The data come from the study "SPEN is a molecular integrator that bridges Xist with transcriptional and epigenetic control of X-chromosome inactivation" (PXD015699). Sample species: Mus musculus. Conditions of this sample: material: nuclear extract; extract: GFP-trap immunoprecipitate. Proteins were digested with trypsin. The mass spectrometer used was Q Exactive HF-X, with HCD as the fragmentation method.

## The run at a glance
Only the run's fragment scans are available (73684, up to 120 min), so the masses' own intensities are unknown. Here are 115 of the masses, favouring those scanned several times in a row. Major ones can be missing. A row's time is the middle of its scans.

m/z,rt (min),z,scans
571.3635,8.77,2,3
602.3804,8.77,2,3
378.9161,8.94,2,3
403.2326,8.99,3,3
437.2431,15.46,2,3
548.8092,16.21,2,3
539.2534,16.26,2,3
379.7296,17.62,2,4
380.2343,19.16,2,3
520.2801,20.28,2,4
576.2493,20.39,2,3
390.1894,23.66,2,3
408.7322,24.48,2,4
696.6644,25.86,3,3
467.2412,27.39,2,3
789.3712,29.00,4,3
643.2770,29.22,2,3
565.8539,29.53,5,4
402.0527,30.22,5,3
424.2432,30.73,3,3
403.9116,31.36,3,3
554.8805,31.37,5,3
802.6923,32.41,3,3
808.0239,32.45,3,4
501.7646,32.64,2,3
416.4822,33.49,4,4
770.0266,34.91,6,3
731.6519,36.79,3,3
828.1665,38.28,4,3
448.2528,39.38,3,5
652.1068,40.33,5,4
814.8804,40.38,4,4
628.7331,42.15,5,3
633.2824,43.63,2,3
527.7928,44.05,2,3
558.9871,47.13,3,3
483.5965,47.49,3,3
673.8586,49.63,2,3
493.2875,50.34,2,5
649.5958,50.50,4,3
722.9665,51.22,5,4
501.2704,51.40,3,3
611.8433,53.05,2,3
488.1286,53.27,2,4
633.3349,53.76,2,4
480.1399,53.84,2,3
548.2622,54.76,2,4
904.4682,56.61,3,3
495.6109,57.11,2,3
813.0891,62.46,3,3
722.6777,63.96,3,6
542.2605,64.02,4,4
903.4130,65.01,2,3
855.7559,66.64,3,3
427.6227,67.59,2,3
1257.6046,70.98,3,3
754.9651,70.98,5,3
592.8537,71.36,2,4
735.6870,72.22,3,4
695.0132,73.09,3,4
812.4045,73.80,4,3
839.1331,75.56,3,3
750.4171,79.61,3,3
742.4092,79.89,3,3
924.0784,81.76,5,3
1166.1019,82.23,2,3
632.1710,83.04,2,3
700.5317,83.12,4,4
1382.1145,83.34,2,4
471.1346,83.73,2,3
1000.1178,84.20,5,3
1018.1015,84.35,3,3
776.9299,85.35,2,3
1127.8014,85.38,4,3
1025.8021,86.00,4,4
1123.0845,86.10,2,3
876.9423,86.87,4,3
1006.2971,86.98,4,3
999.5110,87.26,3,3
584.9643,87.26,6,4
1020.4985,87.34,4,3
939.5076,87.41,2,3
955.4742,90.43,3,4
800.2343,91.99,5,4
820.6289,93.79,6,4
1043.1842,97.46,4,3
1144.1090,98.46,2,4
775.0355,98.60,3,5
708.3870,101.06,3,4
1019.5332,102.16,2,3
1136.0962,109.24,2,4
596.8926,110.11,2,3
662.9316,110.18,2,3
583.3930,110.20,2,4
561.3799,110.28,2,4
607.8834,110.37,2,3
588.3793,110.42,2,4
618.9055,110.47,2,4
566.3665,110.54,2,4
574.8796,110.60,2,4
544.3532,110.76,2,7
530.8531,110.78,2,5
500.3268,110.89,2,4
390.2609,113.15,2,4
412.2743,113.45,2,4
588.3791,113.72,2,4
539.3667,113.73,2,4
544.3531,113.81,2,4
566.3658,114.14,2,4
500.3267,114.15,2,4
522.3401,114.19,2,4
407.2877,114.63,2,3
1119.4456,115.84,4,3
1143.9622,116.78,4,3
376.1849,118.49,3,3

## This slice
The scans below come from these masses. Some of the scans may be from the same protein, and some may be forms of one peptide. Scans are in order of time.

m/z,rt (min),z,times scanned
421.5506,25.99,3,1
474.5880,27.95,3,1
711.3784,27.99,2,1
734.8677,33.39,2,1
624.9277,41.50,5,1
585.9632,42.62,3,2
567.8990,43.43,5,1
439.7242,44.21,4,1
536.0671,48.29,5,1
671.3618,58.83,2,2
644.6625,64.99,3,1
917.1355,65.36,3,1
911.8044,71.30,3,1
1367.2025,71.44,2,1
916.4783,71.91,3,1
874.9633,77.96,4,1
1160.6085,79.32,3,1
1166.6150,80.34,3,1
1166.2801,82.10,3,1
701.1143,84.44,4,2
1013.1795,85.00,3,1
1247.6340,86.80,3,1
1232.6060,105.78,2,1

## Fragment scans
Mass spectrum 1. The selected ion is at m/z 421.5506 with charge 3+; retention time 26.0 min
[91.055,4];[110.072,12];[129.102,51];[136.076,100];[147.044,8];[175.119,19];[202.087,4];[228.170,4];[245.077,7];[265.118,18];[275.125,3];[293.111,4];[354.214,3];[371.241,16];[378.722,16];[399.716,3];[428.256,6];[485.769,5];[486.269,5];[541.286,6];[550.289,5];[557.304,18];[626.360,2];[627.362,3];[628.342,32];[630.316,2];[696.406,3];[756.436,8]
Peptide: YEDVKAGEPVR
Probability: 99%
Source protein: Nuclear receptor corepressor 1 (Ncor1, Q60974)
What each peak is: 136.08 [immonium Y], 628.34 [y6], 175.12 [y1], 265.12 [a2], 557.30 [y5], 378.72 [y7^2], 371.24 [y3], 756.44 [y7], 245.08 [internal-ED], 428.26 [y8^2], 541.29 [y10-H2O^2], 486.27 [y9^2 13C], 485.77 [y9^2], 550.29 [y10^2], 293.11 [b2], 228.17 [internal-VK], 354.21 [y3-NH3]

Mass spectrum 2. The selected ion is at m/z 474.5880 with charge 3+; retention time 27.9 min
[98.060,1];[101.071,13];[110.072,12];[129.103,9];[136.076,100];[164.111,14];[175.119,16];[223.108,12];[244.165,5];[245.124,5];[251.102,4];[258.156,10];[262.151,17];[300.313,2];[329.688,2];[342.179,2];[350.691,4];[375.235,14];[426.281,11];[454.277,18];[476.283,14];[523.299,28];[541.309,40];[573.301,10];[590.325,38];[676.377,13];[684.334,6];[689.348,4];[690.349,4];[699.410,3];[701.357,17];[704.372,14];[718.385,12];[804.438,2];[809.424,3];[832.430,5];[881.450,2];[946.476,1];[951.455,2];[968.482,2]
Peptide: RTPVSYQNTISR
Probability: 99%
Source protein: Nuclear receptor corepressor 1 (Ncor1, Q60974)
What each peak is: 136.08 [immonium Y], 541.31 [b5], 590.33 [y5], 523.30 [b5-H2O], 454.28 [b4], 262.15 [y2], 701.36 [y6-NH3], 175.12 [y1], 476.28 [y4], 375.24 [y3], 704.37 [b6], 101.07 [immonium Q], 676.38 [a6], 718.39 [y6], 223.11 [internal-SY-CO], 426.28 [a4], 573.30 [y5-NH3], 258.16 [b2], 832.43 [b7], 245.12 [y2-NH3], 350.69 [y6-H2O^2], 251.10 [internal-SY], 804.44 [a7], 951.46 [y8-NH3], 881.45 [y7], 968.48 [y8], 946.48 [b8]

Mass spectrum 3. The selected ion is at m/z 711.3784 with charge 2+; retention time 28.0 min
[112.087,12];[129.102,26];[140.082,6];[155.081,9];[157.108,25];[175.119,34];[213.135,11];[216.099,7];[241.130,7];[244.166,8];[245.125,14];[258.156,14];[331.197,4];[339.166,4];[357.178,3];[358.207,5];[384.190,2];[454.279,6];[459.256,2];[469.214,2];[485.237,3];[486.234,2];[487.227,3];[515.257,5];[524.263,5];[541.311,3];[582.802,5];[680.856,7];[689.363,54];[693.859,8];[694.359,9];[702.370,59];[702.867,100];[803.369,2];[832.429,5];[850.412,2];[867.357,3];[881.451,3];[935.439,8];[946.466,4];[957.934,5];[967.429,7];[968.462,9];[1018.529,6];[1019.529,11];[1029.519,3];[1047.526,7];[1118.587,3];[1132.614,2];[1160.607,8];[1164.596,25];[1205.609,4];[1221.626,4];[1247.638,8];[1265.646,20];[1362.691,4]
The same neutral mass as scan 2, at another charge and at about the same time. The peaks in common include scan 2's b2, b4, b5, b7, b8, y1, y7 and y8.
Peptide: RTPVSYQNTISR
Probability: 99%
Source protein: Nuclear receptor corepressor 1 (Ncor1, Q60974)
What each peak is: 702.87 [parent-NH3^2], 702.37 [parent-H2O^2], 175.12 [y1], 1164.60 [y10], 157.11 [y1-H2O], 1265.65 [y11], 245.13 [y2-NH3], 258.16 [b2], 112.09 [immonium R-NH3], 1019.53 [a9], 968.46 [y8], 1160.61 [b10], 1247.64 [b11], 241.13 [b2-NH3], 216.10 [internal-NT], 1047.53 [b9], 454.28 [b4], 832.43 [b7], 515.26 [b9-H2O^2], 524.26 [b9^2], 582.80 [y10^2], 358.21 [y3-NH3], 946.47 [b8], 881.45 [y7], 1029.52 [b9-H2O], 541.31 [b5], 459.26 [y4-NH3], 1132.61 [a10]

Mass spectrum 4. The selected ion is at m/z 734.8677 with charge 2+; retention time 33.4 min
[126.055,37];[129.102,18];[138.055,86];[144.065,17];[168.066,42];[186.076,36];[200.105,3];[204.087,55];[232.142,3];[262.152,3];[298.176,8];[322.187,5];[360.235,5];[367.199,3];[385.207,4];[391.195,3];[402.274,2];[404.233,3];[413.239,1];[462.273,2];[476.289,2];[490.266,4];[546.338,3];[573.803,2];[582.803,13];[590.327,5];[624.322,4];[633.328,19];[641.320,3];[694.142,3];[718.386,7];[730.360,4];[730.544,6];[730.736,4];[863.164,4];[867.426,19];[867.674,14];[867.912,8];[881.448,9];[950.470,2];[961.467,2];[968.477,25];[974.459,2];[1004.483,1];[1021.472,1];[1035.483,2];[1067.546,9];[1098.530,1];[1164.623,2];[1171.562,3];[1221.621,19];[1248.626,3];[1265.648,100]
Peptide: TPVSYQNTISR with O-linked sugar of composition HexNAc1 (+203.079 Da) (unlocalised)
Probability: 90%
Source protein: Nuclear receptor corepressor 1 (Ncor1, Q60974)
What each peak is: 1265.65 [Y0], 138.06 [HexNAc fragment], 204.09 [HexNAc], 168.07 [HexNAc-2H2O], 186.08 [HexNAc-H2O], 968.48 [y8], 633.33 [Y0^2], 144.07 [HexNAc fragment], 582.80 [y10^2], 1067.55 [y9], 881.45 [y7], 298.18 [b3], 718.39 [y6], 590.33 [y5], 385.21 [b4], 367.20 [b4-H2O], 262.15 [y2], 950.47 [y8-H2O], 476.29 [y4], 573.80 [y10-H2O^2]

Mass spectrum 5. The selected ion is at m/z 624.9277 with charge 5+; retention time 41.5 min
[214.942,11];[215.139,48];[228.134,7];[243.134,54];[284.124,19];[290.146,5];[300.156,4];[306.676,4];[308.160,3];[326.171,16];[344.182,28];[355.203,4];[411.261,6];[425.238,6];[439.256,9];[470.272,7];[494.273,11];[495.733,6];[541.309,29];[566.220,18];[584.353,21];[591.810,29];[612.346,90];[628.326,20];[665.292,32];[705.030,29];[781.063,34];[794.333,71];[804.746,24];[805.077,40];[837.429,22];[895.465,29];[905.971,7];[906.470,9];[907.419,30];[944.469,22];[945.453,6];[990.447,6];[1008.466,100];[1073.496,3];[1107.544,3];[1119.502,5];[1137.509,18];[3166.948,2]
Peptide: ERIAAAPADLYLRPGSEQPGRPGSHGYVR
Probability: 90%
Source protein: Nuclear receptor corepressor 1 (Ncor1, Q60974)
What each peak is: 612.35 [b6], 805.08 [y22^3 13C], 781.06 [y21^3], 705.03 [y19^3], 895.47 [b9], 541.31 [b5], 591.81 [y11^2], 804.75 [y22^3], 584.35 [a6], 284.12 [internal-PAD], 494.27 [y4], 906.47 [b17^2 13C], 470.27 [b4], 905.97 [b17^2], 355.20 [b7^2], 306.68 [b6^2], 300.16 [internal-ADL]

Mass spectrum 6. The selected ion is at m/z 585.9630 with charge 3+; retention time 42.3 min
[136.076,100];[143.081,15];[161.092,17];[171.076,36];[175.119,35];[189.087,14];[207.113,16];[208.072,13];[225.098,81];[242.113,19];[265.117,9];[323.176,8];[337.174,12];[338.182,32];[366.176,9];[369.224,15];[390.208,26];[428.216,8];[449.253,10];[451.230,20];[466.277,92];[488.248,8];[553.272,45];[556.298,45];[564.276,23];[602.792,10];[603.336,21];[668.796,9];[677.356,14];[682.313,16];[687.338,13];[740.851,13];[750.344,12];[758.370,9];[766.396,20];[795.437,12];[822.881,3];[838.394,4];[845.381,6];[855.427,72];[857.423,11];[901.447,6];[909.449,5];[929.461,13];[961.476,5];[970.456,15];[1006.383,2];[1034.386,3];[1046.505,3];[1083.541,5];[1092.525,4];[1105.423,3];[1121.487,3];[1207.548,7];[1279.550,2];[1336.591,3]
Peptide: SHLPTHLDPAMPFHR
Probability: 99%
Source protein: Nuclear receptor corepressor 1 (Ncor1, Q60974)
What each peak is: 225.10 [b2], 855.43 [y7], 556.30 [y4], 175.12 [y1], 338.18 [b3], 564.28 [internal-PTHLD], 766.40 [y13^2], 451.23 [b8^2], 970.46 [y8], 687.34 [y5], 337.17 [b6^2], 449.25 [internal-HLPT], 758.37 [y6], 366.18 [internal-HLD], 428.22 [y7^2], 901.45 [b8], 1083.54 [y9], 838.39 [y7-NH3]
Probably mixed in: STAYEDYYYHPPPR (3+), giving 189.09 [b2], 369.22 [y3], 466.28 [y4], 603.34 [y5], 929.46 [y7], 1092.53 [y8], 1207.55 [y9], 1336.59 [y10]

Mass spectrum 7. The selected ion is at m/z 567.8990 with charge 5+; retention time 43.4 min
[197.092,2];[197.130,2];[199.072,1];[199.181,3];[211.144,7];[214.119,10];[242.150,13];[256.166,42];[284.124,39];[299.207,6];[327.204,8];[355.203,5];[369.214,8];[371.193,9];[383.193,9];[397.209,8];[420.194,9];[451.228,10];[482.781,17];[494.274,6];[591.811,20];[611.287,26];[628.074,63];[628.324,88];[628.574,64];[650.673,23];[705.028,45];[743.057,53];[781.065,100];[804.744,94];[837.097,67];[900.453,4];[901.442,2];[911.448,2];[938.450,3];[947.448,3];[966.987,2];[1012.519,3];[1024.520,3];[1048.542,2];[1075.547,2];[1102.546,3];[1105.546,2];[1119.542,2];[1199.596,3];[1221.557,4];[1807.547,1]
Compared with scan 5, the neutral mass is about 285.14 Da lighter. Recurring here: that scan's y4, y11^2, y19^3, y21^3 and y22^3. Shifted by that mass: that scan's b5 to 256.17 (b3 here), b6 to 327.20 (b4 here).
Peptide: IAAAPADLYLRPGSEQPGRPGSHGYVR
Probability: 90%
Source protein: Nuclear receptor corepressor 1 (Ncor1, Q60974)
What each peak is: 781.07 [y21^3], 804.74 [y22^3], 837.10 [y23^3], 705.03 [y19^3], 256.17 [b3], 284.12 [internal-PAD], 650.67 [y18^3], 591.81 [y11^2], 214.12 [internal-AAA], 397.21 [internal-PADL], 327.20 [b4], 299.21 [a4], 494.27 [y4], 966.99 [y18-NH3^2]

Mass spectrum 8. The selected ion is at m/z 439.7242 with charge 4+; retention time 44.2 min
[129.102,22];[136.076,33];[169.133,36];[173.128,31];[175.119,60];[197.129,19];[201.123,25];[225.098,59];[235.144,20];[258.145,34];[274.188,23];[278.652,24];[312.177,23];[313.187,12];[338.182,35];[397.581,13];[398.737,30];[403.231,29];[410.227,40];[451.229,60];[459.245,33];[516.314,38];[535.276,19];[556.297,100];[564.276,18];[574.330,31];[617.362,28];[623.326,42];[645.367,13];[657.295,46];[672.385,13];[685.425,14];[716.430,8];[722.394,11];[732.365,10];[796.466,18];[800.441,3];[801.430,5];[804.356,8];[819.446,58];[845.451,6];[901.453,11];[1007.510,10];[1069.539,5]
The same neutral mass as scan 6, in a different charge state, but 2 min later. Recurring here: scan 6's b2, b3, b8, b8^2, y1 and y4.
Peptide: SHLPTHLDPAMPFHR
Probability: 99%
Source protein: Nuclear receptor corepressor 1 (Ncor1, Q60974)
What each peak is: 556.30 [y4], 175.12 [y1], 451.23 [b8^2], 225.10 [b2], 338.18 [b3], 459.25 [y3], 278.65 [y4^2], 312.18 [y2], 535.28 [b10^2], 564.28 [internal-PTHLD], 901.45 [b8], 1069.54 [b10]

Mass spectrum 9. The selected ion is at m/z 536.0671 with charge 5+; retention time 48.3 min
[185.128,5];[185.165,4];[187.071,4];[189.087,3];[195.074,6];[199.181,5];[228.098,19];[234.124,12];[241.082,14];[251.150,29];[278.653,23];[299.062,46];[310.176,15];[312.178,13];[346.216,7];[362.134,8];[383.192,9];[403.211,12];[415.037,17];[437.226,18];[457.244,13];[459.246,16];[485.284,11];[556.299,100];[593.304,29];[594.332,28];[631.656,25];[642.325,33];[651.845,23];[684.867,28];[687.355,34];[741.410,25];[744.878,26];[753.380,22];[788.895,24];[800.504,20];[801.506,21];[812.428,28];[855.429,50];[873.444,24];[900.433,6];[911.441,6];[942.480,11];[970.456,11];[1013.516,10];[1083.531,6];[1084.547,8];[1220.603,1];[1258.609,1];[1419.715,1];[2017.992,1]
Against scan 8, the neutral mass is about 920.43 Da heavier. Recurring here: that scan's y2, y3, y4 and y4^2. Shifted by that mass, divided by the ion's charge: that scan's b3 to 1258.61 (b12 here), b8^2 to 911.44 (b17^2 here).
Peptide: SSAAGEVYRSHLPTHLDPAMPFHR
Probability: 90%
Source protein: Nuclear receptor corepressor 1 (Ncor1, Q60974)
What each peak is: 556.30 [y4], 855.43 [y7], 278.65 [y4^2], 228.10 [b3-H2O], 459.25 [y3], 312.18 [y2], 970.46 [y8], 911.44 [b17^2], 1083.53 [y9], 1220.60 [y10], 1258.61 [b12]

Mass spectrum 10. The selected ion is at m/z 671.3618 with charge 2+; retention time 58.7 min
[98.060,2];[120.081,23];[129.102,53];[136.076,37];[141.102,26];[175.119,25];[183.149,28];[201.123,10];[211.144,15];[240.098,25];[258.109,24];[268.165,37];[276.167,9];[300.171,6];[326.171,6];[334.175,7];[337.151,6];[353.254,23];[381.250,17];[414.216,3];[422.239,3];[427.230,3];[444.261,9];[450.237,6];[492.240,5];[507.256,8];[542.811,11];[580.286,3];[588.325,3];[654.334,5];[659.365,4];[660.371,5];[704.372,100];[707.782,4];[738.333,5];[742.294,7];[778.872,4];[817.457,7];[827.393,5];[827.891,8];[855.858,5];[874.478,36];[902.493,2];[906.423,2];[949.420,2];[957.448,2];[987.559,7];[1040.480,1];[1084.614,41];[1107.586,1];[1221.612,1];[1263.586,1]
Peptide: EQPLGLPYPATR
Probability: 99%
Source protein: Nuclear receptor corepressor 1 (Ncor1, Q60974)
What each peak is: 704.37 [y6], 1084.61 [y10], 268.17 [internal-PLG], 136.08 [immonium Y], 874.48 [y8], 183.15 [internal-PL-CO], 240.10 [b2-H2O], 175.12 [y1], 258.11 [b2], 381.25 [internal-PLGL], 211.14 [internal-PL], 542.81 [y10^2], 276.17 [y2], 444.26 [y4], 507.26 [b5-H2O], 817.46 [y7], 987.56 [y9], 337.15 [b3-H2O], 450.24 [b4-H2O], 427.23 [y4-NH3]

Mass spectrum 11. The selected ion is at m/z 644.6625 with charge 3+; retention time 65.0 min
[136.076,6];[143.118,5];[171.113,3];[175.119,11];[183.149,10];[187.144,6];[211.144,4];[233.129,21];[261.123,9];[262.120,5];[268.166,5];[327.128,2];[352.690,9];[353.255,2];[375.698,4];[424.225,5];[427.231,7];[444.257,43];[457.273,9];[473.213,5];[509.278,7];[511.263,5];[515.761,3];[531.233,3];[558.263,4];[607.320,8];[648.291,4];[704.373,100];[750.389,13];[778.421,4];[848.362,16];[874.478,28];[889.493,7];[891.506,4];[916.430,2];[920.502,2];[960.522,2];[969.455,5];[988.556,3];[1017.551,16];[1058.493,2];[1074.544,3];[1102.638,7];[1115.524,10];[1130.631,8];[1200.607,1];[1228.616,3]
Relative to scan 10, the neutral mass is about 590.26 Da heavier. Shared peaks include scan 10's y1, y4, y6 and y8. Moved by the same mass: that scan's b2 to 848.36 (b7 here).
Peptide: GLS[+79.9663]PREQPLGLPYPATR
Probability: 95%
Source protein: Nuclear receptor corepressor 1 (Ncor1, Q60974)
What each peak is: 704.37 [y6], 444.26 [y4], 874.48 [y8], 233.13 [internal-PY-CO], 1017.55 [b10-H3PO4], 848.36 [b7], 750.39 [b7-H3PO4], 175.12 [y1], 183.15 [internal-PL-CO], 1115.52 [b10], 352.69 [y6^2], 261.12 [internal-PY], 607.32 [y5], 1130.63 [b11-H3PO4], 427.23 [y4-NH3], 509.28 [b10-H3PO4^2], 136.08 [immonium Y], 143.12 [a2], 424.23 [b8-H3PO4^2], 511.26 [internal-PREQ], 268.17 [internal-PLG], 473.21 [b8^2], 211.14 [internal-PL], 375.70 [b7-H3PO4^2], 558.26 [b10^2], 171.11 [b2], 1228.62 [b11], 960.52 [b9-H3PO4], 1200.61 [a11]

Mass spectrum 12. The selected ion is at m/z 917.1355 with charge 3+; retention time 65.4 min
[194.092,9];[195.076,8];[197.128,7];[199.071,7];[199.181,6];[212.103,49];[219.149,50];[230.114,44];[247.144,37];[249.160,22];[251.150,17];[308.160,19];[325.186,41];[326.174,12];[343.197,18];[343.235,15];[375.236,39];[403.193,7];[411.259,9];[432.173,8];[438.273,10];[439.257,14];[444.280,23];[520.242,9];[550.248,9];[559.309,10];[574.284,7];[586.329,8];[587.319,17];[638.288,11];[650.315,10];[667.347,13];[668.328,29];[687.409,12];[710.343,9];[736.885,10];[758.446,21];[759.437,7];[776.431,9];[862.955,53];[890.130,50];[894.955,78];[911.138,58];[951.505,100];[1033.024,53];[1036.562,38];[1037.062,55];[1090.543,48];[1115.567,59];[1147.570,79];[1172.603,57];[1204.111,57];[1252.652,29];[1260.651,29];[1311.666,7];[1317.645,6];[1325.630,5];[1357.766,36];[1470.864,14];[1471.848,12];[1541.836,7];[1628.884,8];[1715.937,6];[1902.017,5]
Peptide: QTILNDYITSQQM[+15.9949]QVNLRPDVTR
Probability: 90%
Source protein: Nuclear receptor corepressor 1 (Ncor1, Q60974)
What each peak is: 951.51 [y16^2], 1147.57 [y19^2], 894.96 [y15^2], 1115.57 [y19-CH4SO^2], 911.14 [parent-H2O^3], 1204.11 [y20^2], 862.96 [y15-CH4SO^2], 1033.02 [y17^2], 212.10 [b2-H2O], 1090.54 [y18^2], 230.11 [b2], 325.19 [b3-H2O], 375.24 [y3], 668.33 [b6-NH3], 1260.65 [y21^2], 343.20 [b3], 587.32 [y5], 439.26 [b4-NH3], 667.35 [b6-H2O], 326.17 [b3-NH3], 438.27 [b4-H2O], 736.89 [y12^2], 1902.02 [y16]

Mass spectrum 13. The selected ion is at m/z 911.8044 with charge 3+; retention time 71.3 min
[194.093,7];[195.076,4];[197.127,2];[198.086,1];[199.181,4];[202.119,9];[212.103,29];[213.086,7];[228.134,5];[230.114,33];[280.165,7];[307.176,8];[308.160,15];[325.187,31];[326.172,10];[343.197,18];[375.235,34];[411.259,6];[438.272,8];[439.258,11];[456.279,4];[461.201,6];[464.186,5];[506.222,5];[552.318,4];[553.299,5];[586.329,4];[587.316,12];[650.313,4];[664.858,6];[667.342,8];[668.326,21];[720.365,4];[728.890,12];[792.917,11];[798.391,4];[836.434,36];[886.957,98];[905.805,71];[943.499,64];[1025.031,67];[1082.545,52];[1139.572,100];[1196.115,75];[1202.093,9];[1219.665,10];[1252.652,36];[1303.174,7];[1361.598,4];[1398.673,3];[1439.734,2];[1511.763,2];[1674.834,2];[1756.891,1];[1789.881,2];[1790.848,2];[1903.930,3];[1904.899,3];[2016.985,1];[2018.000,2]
Against scan 12, this peptide measures about 15.99 Da lighter. Shared peaks include scan 12's b2, b3, y3 and y5. Shifted by that mass, divided by the ion's charge: that scan's y12^2 to 728.89, y15^2 to 886.96, y16^2 to 943.50, y17^2 to 1025.03, y18^2 to 1082.55.
Peptide: QTILNDYITSQQMQVNLRPDVTR
Probability: 99%
Source protein: Nuclear receptor corepressor 1 (Ncor1, Q60974)
What each peak is: 1139.57 [y19^2], 886.96 [y15^2], 1196.12 [y20^2], 905.81 [parent-H2O^3], 1025.03 [y17^2], 943.50 [y16^2], 1082.55 [y18^2], 1252.65 [y21^2], 836.43 [y14^2], 375.24 [y3], 230.11 [b2], 325.19 [b3-H2O], 212.10 [b2-H2O], 668.33 [b6-NH3], 343.20 [b3], 587.32 [y5], 728.89 [y12^2], 792.92 [y13^2], 439.26 [b4-NH3], 326.17 [b3-NH3], 202.12 [a2], 438.27 [b4-H2O], 667.34 [b6-H2O], 1303.17 [y22^2], 213.09 [b2-NH3], 664.86 [y11^2], 228.13 [internal-LN], 506.22 [internal-LNDY], 553.30 [b5-NH3], 552.32 [b5-H2O], 456.28 [b4], 1439.73 [y12-NH3]

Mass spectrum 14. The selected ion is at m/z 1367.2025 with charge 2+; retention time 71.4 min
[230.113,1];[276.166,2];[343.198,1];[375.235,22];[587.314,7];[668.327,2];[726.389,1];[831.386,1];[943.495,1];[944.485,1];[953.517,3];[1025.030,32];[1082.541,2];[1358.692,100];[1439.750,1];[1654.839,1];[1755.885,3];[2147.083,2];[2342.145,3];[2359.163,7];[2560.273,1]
The same neutral mass as scan 13, at another charge and at about the same time. Shared peaks include that scan's b2, b3, y3, y5, y16^2, y17^2 and y18^2.
Peptide: QTILNDYITSQQMQVNLRPDVTR
Probability: 90%
Source protein: Nuclear receptor corepressor 1 (Ncor1, Q60974)
What each peak is: 1358.69 [parent-NH3^2], 1025.03 [y17^2], 375.24 [y3], 587.31 [y5], 2359.16 [b20], 953.52 [y8-NH3], 1755.89 [y15-NH3], 2342.15 [b20-NH3], 276.17 [y2], 668.33 [b6-NH3], 2147.08 [b18], 1082.54 [y18^2], 943.50 [y16^2], 1439.75 [y12-NH3], 831.39 [b7-NH3], 1654.84 [y14-NH3], 726.39 [y6-NH3], 230.11 [b2], 343.20 [b3]

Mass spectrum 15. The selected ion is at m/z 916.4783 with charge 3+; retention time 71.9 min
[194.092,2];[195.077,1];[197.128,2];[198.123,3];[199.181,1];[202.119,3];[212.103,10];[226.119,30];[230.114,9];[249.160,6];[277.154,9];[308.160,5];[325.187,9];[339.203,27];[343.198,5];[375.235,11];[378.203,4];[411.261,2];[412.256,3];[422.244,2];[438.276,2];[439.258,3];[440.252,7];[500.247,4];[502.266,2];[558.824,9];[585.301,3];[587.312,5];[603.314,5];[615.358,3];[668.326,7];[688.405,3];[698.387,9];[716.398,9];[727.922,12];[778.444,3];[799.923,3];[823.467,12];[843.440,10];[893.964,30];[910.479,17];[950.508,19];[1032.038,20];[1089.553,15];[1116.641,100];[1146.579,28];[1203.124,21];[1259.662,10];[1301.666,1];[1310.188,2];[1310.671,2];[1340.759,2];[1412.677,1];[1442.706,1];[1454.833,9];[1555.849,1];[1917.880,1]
Relative to scan 13, the neutral mass is about 14.02 Da heavier. The peaks in common include that scan's b2, b3, y3 and y5. Shifted by that mass, divided by the ion's charge: scan 13's y13^2 to 799.92, y14^2 to 843.44, y15^2 to 893.96, y16^2 to 950.51, y17^2 to 1032.04.
Peptide: QTILNDYITSQQMQVNLR[+14.0157]PDVTR
Probability: 75%
Alternatives: none of these (prob. 25%)
Source protein: Nuclear receptor corepressor 1 (Ncor1, Q60974), if the peptide is right
What each peak is: 893.96 [y15^2], 1146.58 [y19^2], 1203.12 [y20^2], 1032.04 [y17^2], 950.51 [y16^2], 910.48 [parent-H2O^3], 1089.55 [y18^2], 375.24 [y3], 843.44 [y14^2], 212.10 [b2-H2O], 1259.66 [y21^2], 230.11 [b2], 325.19 [b3-H2O], 277.15 [internal-YI], 668.33 [b6-NH3], 249.16 [internal-YI-CO], 587.31 [y5], 343.20 [b3], 378.20 [internal-YIT], 799.92 [y13^2], 439.26 [b4-NH3], 202.12 [a2], 438.28 [b4-H2O], 1310.19 [y22^2], 1301.67 [y22-NH3^2]

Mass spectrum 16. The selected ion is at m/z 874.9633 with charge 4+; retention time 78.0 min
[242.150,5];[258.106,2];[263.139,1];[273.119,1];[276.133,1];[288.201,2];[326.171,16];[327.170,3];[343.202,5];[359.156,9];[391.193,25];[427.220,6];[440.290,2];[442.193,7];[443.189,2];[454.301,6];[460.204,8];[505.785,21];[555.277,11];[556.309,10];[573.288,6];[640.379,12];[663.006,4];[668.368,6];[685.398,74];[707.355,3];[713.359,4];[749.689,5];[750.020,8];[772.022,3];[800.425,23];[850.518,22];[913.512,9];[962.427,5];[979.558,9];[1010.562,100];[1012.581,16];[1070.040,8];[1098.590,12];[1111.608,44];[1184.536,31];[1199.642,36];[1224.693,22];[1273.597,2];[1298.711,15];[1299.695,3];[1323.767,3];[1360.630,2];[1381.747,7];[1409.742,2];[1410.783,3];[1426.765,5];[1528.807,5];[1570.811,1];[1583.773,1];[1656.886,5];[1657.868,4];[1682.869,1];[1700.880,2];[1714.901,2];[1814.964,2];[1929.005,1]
Peptide: TQETILQQRPSVFQGTNGTSVITPLDPTAQLR
Probability: 99%
Source protein: Nuclear receptor corepressor 1 (Ncor1, Q60974)
What each peak is: 1010.56 [y9], 685.40 [y6], 1111.61 [y10], 800.43 [y7], 1224.69 [y11], 505.79 [y9^2], 326.17 [internal-PLD], 1098.59 [b9], 555.28 [b5-H2O], 556.31 [y10^2], 913.51 [y8], 359.16 [b3], 460.20 [b4], 442.19 [b4-H2O], 1381.75 [b12], 573.29 [b5], 668.37 [b6-H2O], 427.22 [internal-TPLD], 1528.81 [b13], 242.15 [internal-LQ], 343.20 [y6^2], 1410.78 [y13], 1323.77 [y12], 288.20 [y2], 258.11 [internal-QE], 273.12 [internal-GTN], 276.13 [internal-FQ]

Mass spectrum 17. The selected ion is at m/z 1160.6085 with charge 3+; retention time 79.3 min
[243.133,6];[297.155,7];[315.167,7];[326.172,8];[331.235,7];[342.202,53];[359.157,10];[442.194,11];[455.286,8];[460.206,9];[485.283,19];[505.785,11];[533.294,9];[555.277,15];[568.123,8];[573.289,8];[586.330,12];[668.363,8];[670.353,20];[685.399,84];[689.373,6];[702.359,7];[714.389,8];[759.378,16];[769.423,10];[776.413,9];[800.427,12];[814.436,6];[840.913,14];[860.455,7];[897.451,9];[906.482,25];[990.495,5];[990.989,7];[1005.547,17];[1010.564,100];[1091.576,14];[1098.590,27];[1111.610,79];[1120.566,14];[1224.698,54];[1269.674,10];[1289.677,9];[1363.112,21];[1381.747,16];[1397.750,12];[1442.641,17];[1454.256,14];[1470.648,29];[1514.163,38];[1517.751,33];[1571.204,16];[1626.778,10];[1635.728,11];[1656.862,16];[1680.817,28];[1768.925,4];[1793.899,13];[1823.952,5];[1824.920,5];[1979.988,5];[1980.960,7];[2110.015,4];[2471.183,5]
Peptide: TQETILQQRPSVFQGTN[-17.0265]GTSVITPLDPTAQLR
Probability: 35%
Alternatives: none of these (prob. 65%)
Source protein: Nuclear receptor corepressor 1 (Ncor1, Q60974), if the peptide is right
What each peak is: 1010.56 [y9], 685.40 [y6], 1111.61 [y10], 1224.70 [y11], 1098.59 [b9], 1656.86 [b14], 1381.75 [b12], 555.28 [b5-H2O], 800.43 [y7], 505.79 [y9^2], 442.19 [b4-H2O], 359.16 [b3], 1269.67 [y24^2], 460.21 [b4], 326.17 [internal-PLD], 573.29 [b5], 668.36 [b6-H2O], 814.44 [b7], 1823.95 [y18]

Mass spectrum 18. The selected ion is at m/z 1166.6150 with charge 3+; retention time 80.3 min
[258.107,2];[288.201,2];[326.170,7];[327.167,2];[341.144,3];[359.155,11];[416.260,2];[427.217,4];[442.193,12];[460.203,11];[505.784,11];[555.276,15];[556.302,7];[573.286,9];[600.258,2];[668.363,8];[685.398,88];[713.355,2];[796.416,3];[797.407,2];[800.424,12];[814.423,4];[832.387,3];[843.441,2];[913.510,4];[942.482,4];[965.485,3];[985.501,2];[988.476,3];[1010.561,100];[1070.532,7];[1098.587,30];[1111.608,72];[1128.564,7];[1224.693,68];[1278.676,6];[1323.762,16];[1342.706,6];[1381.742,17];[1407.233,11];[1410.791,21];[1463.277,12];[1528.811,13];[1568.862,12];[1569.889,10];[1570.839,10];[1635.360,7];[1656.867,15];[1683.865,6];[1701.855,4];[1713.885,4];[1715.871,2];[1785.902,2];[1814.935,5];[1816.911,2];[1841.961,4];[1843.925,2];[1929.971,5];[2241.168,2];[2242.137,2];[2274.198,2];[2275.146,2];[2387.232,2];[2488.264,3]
Relative to scan 16, this peptide measures about 1.00 Da heavier. The peaks in common include that scan's y8, y9, y9^2, y10, y10^2, y11, y12 and y13.
Peptide: TQETILQQRPSVFQGTN[+0.9840]GTSVITPLDPTAQLR
Probability: 99%
Source protein: Nuclear receptor corepressor 1 (Ncor1, Q60974)
What each peak is: 1010.56 [y9], 685.40 [y6], 1111.61 [y10], 1224.69 [y11], 1098.59 [b9], 1410.79 [y13], 1381.74 [b12], 1323.76 [y12], 1656.87 [b14], 555.28 [b5-H2O], 1528.81 [b13], 800.42 [y7], 442.19 [b4-H2O], 1463.28 [y27^2], 1568.86 [y15], 505.78 [y9^2], 359.16 [b3], 460.20 [b4], 573.29 [b5], 668.36 [b6-H2O], 556.30 [y10^2], 1128.56 [b21-H2O^2], 326.17 [internal-PLD], 1278.68 [y24^2], 1342.71 [y25^2], 1929.97 [b17], 1814.94 [b16], 1841.96 [y18], 913.51 [y8], 1713.89 [b15], 942.48 [b8], 427.22 [internal-TPLD], 814.42 [b7], 965.49 [b17^2], 796.42 [b7-H2O], 341.14 [b3-H2O], 2488.26 [b23], 2387.23 [b22], 416.26 [y3], 797.41 [b7-NH3], 288.20 [y2], 258.11 [internal-QE]

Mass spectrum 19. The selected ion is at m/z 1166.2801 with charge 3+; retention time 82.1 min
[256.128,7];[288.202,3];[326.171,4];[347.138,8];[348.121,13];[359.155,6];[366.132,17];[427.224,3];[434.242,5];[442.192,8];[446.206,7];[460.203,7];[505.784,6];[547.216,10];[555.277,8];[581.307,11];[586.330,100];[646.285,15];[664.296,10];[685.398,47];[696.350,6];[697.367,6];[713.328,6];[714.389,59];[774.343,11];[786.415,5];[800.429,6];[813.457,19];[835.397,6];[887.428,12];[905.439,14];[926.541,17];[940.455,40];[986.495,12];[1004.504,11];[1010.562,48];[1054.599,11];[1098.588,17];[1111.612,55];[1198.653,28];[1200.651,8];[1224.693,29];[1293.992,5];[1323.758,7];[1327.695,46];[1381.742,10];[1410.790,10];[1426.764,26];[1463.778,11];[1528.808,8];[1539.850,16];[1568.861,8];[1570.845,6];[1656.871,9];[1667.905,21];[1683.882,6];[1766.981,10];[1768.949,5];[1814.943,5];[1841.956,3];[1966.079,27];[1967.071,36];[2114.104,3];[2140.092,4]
Same neutral mass as scan 16, in a different charge state, but 4 min later. The peaks in common include that scan's y6, y7, y9, y9^2, y10, y11, y12 and y13.
Peptide: TQETILQQRPSVFQGTNGTSVITPLDPTAQLR
Probability: 99%
Source protein: Nuclear receptor corepressor 1 (Ncor1, Q60974)
What each peak is: 1111.61 [y10], 1010.56 [y9], 685.40 [y6], 1224.69 [y11], 1098.59 [b9], 1381.74 [b12], 1410.79 [y13], 1656.87 [b14], 555.28 [b5-H2O], 1528.81 [b13], 442.19 [b4-H2O], 1568.86 [y15], 460.20 [b4], 1323.76 [y12], 359.16 [b3], 800.43 [y7], 505.78 [y9^2], 1814.94 [b16], 326.17 [internal-PLD], 288.20 [y2]

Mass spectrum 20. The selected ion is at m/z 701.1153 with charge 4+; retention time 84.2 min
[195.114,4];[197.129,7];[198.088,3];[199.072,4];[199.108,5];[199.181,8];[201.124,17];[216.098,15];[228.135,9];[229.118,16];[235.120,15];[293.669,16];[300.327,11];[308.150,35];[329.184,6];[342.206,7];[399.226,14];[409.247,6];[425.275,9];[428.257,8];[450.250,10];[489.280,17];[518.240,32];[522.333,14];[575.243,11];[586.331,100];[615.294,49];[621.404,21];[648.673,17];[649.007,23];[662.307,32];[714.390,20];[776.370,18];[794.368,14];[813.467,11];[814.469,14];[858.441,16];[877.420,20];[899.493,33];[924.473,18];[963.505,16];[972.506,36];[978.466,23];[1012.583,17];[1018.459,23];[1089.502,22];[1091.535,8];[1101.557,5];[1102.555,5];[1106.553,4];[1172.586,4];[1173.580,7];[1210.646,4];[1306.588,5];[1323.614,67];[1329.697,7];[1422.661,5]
Peptide: GIIDLTNMPPTILVPHAGGTSTPPMDR
Probability: 90%
Source protein: Nuclear receptor corepressor 1 (Ncor1, Q60974)
What each peak is: 1323.61 [y13], 615.29 [y5], 972.51 [y19^2], 308.15 [y5^2], 518.24 [y4], 662.31 [y13^2], 1018.46 [y10], 649.01 [y19^3 13C], 1089.50 [y11], 648.67 [y19^3], 858.44 [b8], 963.51 [y19-H2O^2], 216.10 [internal-GGT], 522.33 [internal-PPTIL], 399.23 [b4], 425.28 [internal-PTIL], 329.18 [internal-LTN], 409.25 [internal-PPTI], 1306.59 [y13-NH3], 198.09 [internal-GGT-H2O]
Probably mixed in: QTRLTAIDILTTCAADIQR (3+), giving 776.37 [y7], 877.42 [y8], 899.49 [b8], 978.47 [y9], 1012.58 [b9]

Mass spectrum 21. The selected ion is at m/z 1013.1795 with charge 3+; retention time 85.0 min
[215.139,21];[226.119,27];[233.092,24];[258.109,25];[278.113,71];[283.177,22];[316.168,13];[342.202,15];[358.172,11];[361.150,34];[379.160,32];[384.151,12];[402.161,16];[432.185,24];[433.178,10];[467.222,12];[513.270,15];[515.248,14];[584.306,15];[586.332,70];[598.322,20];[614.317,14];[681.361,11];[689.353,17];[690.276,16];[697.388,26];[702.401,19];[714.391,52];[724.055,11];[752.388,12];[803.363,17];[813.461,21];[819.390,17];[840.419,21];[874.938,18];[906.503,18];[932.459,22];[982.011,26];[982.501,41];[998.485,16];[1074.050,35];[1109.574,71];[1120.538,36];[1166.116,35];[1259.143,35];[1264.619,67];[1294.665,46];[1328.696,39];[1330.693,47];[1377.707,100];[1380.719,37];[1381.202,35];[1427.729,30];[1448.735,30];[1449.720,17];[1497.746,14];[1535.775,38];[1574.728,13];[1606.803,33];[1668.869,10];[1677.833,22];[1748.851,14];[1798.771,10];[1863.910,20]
Peptide: YNTAADALAALVDAAASAPQMDVSKTKESK
Probability: 99%
Source protein: Nuclear receptor corepressor 1 (Ncor1, Q60974)
What each peak is: 1377.71 [y12], 278.11 [b2], 1109.57 [y22^2], 1294.67 [y26^2], 1535.78 [y14], 1380.72 [y28^2], 1074.05 [y21^2], 1259.14 [y25^2], 1166.12 [y23^2], 361.15 [b3-H2O], 1606.80 [y15], 379.16 [b3], 1448.74 [y13], 226.12 [internal-PQ], 258.11 [internal-AAD], 432.19 [b4-H2O], 932.46 [y18^2], 1677.83 [y16], 1863.91 [y18], 702.40 [y6-H2O], 874.94 [y17^2], 803.36 [b8-NH3], 689.35 [y12^2], 690.28 [b7-NH3], 358.17 [internal-NTAA], 433.18 [b4-NH3]

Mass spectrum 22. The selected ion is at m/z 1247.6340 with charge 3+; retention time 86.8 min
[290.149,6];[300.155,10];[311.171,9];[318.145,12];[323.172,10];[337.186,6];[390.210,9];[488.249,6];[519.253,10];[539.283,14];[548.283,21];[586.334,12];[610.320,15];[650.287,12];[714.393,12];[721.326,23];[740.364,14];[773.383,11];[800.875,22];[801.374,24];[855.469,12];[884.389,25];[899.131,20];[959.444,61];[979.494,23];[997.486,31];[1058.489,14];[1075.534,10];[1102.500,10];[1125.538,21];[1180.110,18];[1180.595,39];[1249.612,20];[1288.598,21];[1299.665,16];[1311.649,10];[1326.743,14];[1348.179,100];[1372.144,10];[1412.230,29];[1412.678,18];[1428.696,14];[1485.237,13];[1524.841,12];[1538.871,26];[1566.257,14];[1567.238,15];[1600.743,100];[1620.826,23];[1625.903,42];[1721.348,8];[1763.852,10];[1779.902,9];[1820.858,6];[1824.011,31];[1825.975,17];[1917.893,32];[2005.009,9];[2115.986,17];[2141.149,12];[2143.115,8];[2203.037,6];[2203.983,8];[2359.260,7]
Peptide: ALDPAAAYLLQR[+14.0157]QLSPTPGYPSQYQLYAMENTR
Probability: 80%
Alternatives: none of these (prob. 20%)
Source protein: Nuclear receptor corepressor 1 (Ncor1, Q60974), if the peptide is right
What each peak is: 1600.74 [y13], 959.44 [y16^2], 1625.90 [b15], 1917.89 [y16], 997.49 [y8], 1824.01 [b17], 1538.87 [b14], 884.39 [y7], 801.37 [y13^2 13C], 721.33 [y6], 800.88 [y13^2], 1125.54 [y9], 1288.60 [y10], 2115.99 [y18], 1299.67 [b24-H2O^2], 610.32 [b7], 539.28 [b6], 1058.49 [y18^2], 2141.15 [b20], 650.29 [y5], 318.15 [internal-PGY], 773.38 [b8], 519.25 [y4], 300.16 [b3], 311.17 [internal-PAAA], 390.21 [y3], 1721.35 [y30^2], 2203.04 [y19]

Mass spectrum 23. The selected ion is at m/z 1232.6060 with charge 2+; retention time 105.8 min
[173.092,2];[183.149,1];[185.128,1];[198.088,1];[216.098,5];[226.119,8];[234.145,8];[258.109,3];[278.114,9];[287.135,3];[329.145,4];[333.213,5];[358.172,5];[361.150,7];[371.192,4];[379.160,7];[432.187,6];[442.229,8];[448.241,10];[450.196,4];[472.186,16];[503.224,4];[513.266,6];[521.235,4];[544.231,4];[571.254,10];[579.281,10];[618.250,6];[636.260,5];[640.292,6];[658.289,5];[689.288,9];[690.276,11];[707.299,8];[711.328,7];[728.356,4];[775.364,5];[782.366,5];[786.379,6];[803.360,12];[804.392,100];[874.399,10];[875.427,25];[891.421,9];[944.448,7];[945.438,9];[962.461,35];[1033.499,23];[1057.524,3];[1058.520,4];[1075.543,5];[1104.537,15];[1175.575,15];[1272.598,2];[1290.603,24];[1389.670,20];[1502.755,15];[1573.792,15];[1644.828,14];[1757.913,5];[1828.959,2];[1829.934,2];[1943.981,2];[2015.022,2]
Compared with scan 21, the neutral mass is about 573.32 Da lighter. Shared peaks include scan 21's b2 and b3. Shifted by that mass: scan 21's y12 to 804.39 (y7 here), y13 to 875.43 (y8 here), y15 to 1033.50 (y10 here), y16 to 1104.54 (y11 here), y18 to 1290.60 (y13 here).
Peptide: YNTAADALAALVDAAASAPQMDVSK
Probability: 99%
Source protein: Nuclear receptor corepressor 1 (Ncor1, Q60974)
What each peak is: 804.39 [y7], 962.46 [b10], 875.43 [y8], 1290.60 [y13], 1033.50 [y10], 1389.67 [y14], 472.19 [internal-PQMD], 1104.54 [y11], 1175.58 [y12], 1573.79 [y16], 1502.76 [b16], 1644.83 [y17], 803.36 [b8-NH3], 690.28 [b7-NH3], 571.25 [internal-PQMDV], 874.40 [b9-NH3], 448.24 [y4], 579.28 [y5], 945.44 [b10-NH3], 891.42 [b9], 689.29 [b7-H2O], 278.11 [b2], 707.30 [b7], 234.15 [y2], 226.12 [internal-PQ], 379.16 [b3], 944.45 [b10-H2O], 361.15 [b3-H2O], 786.38 [y7-H2O], 618.25 [b6-H2O], 432.19 [b4-H2O], 1757.91 [y18], 636.26 [b6], 216.10 [internal-NT], 333.21 [y3], 658.29 [internal-PQMDVS], 358.17 [internal-NTAA], 1075.54 [b11], 521.24 [b5], 1058.52 [b11-NH3], 450.20 [b4], 503.22 [b5-H2O], 329.15 [internal-AADA], 371.19 [internal-ADAL], 258.11 [internal-AAD], 1057.52 [b11-H2O], 287.14 [internal-NTA], 1943.98 [y20], 1828.96 [y19], 2015.02 [y21], 173.09 [internal-TA], 185.13 [internal-AL], 198.09 [internal-NT-H2O]

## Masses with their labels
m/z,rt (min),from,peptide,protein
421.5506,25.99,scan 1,YEDVKAGEPVR,Ncor1
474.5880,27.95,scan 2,RTPVSYQNTISR,Ncor1
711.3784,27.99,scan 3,RTPVSYQNTISR,Ncor1
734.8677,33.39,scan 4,"TPVSYQNTISR and O-linked sugar of composition HexNAc1 (+203.079 Da), position not fixed by the fragments",Ncor1
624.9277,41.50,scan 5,ERIAAAPADLYLRPGSEQPGRPGSHGYVR,Ncor1
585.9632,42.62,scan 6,SHLPTHLDPAMPFHR,Ncor1
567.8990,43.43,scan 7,IAAAPADLYLRPGSEQPGRPGSHGYVR,Ncor1
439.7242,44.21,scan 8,SHLPTHLDPAMPFHR,Ncor1
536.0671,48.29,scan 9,SSAAGEVYRSHLPTHLDPAMPFHR,Ncor1
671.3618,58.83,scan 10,EQPLGLPYPATR,Ncor1
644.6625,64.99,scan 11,GLS[+79.9663]PREQPLGLPYPATR,Ncor1
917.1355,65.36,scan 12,QTILNDYITSQQM[+15.9949]QVNLRPDVTR,Ncor1
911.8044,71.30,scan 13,QTILNDYITSQQMQVNLRPDVTR,Ncor1
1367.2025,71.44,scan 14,QTILNDYITSQQMQVNLRPDVTR,Ncor1
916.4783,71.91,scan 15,QTILNDYITSQQMQVNLR[+14.0157]PDVTR (uncertain),"Ncor1, if the peptide is right"
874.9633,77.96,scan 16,TQETILQQRPSVFQGTNGTSVITPLDPTAQLR,Ncor1
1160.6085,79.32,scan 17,TQETILQQRPSVFQGTN[-17.0265]GTSVITPLDPTAQLR (only a guess),"Ncor1, if the peptide is right"
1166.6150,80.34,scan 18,TQETILQQRPSVFQGTN[+0.9840]GTSVITPLDPTAQLR,Ncor1
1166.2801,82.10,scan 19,TQETILQQRPSVFQGTNGTSVITPLDPTAQLR,Ncor1
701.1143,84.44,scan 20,GIIDLTNMPPTILVPHAGGTSTPPMDR,Ncor1
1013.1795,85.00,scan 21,YNTAADALAALVDAAASAPQMDVSKTKESK,Ncor1
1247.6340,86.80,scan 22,ALDPAAAYLLQR[+14.0157]QLSPTPGYPSQYQLYAMENTR (uncertain),"Ncor1, if the peptide is right"
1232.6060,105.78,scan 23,YNTAADALAALVDAAASAPQMDVSK,Ncor1

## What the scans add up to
- Scans 1, 2, 3, 4, 5, 6, 7, 8, 9, 10, 11, 12, 13, 14, 16, 18, 19, 20, 21 and 23: 14 peptides of Nuclear receptor corepressor 1 (Ncor1, Q60974). These scans cover residues 1444-1454, 1492-1503, 1560-1583, 1617-1683, 1743-1771, 1779-1810 and 1830-1859 of its 2453 residues. Scans 15, 17 and 22 may belong here too.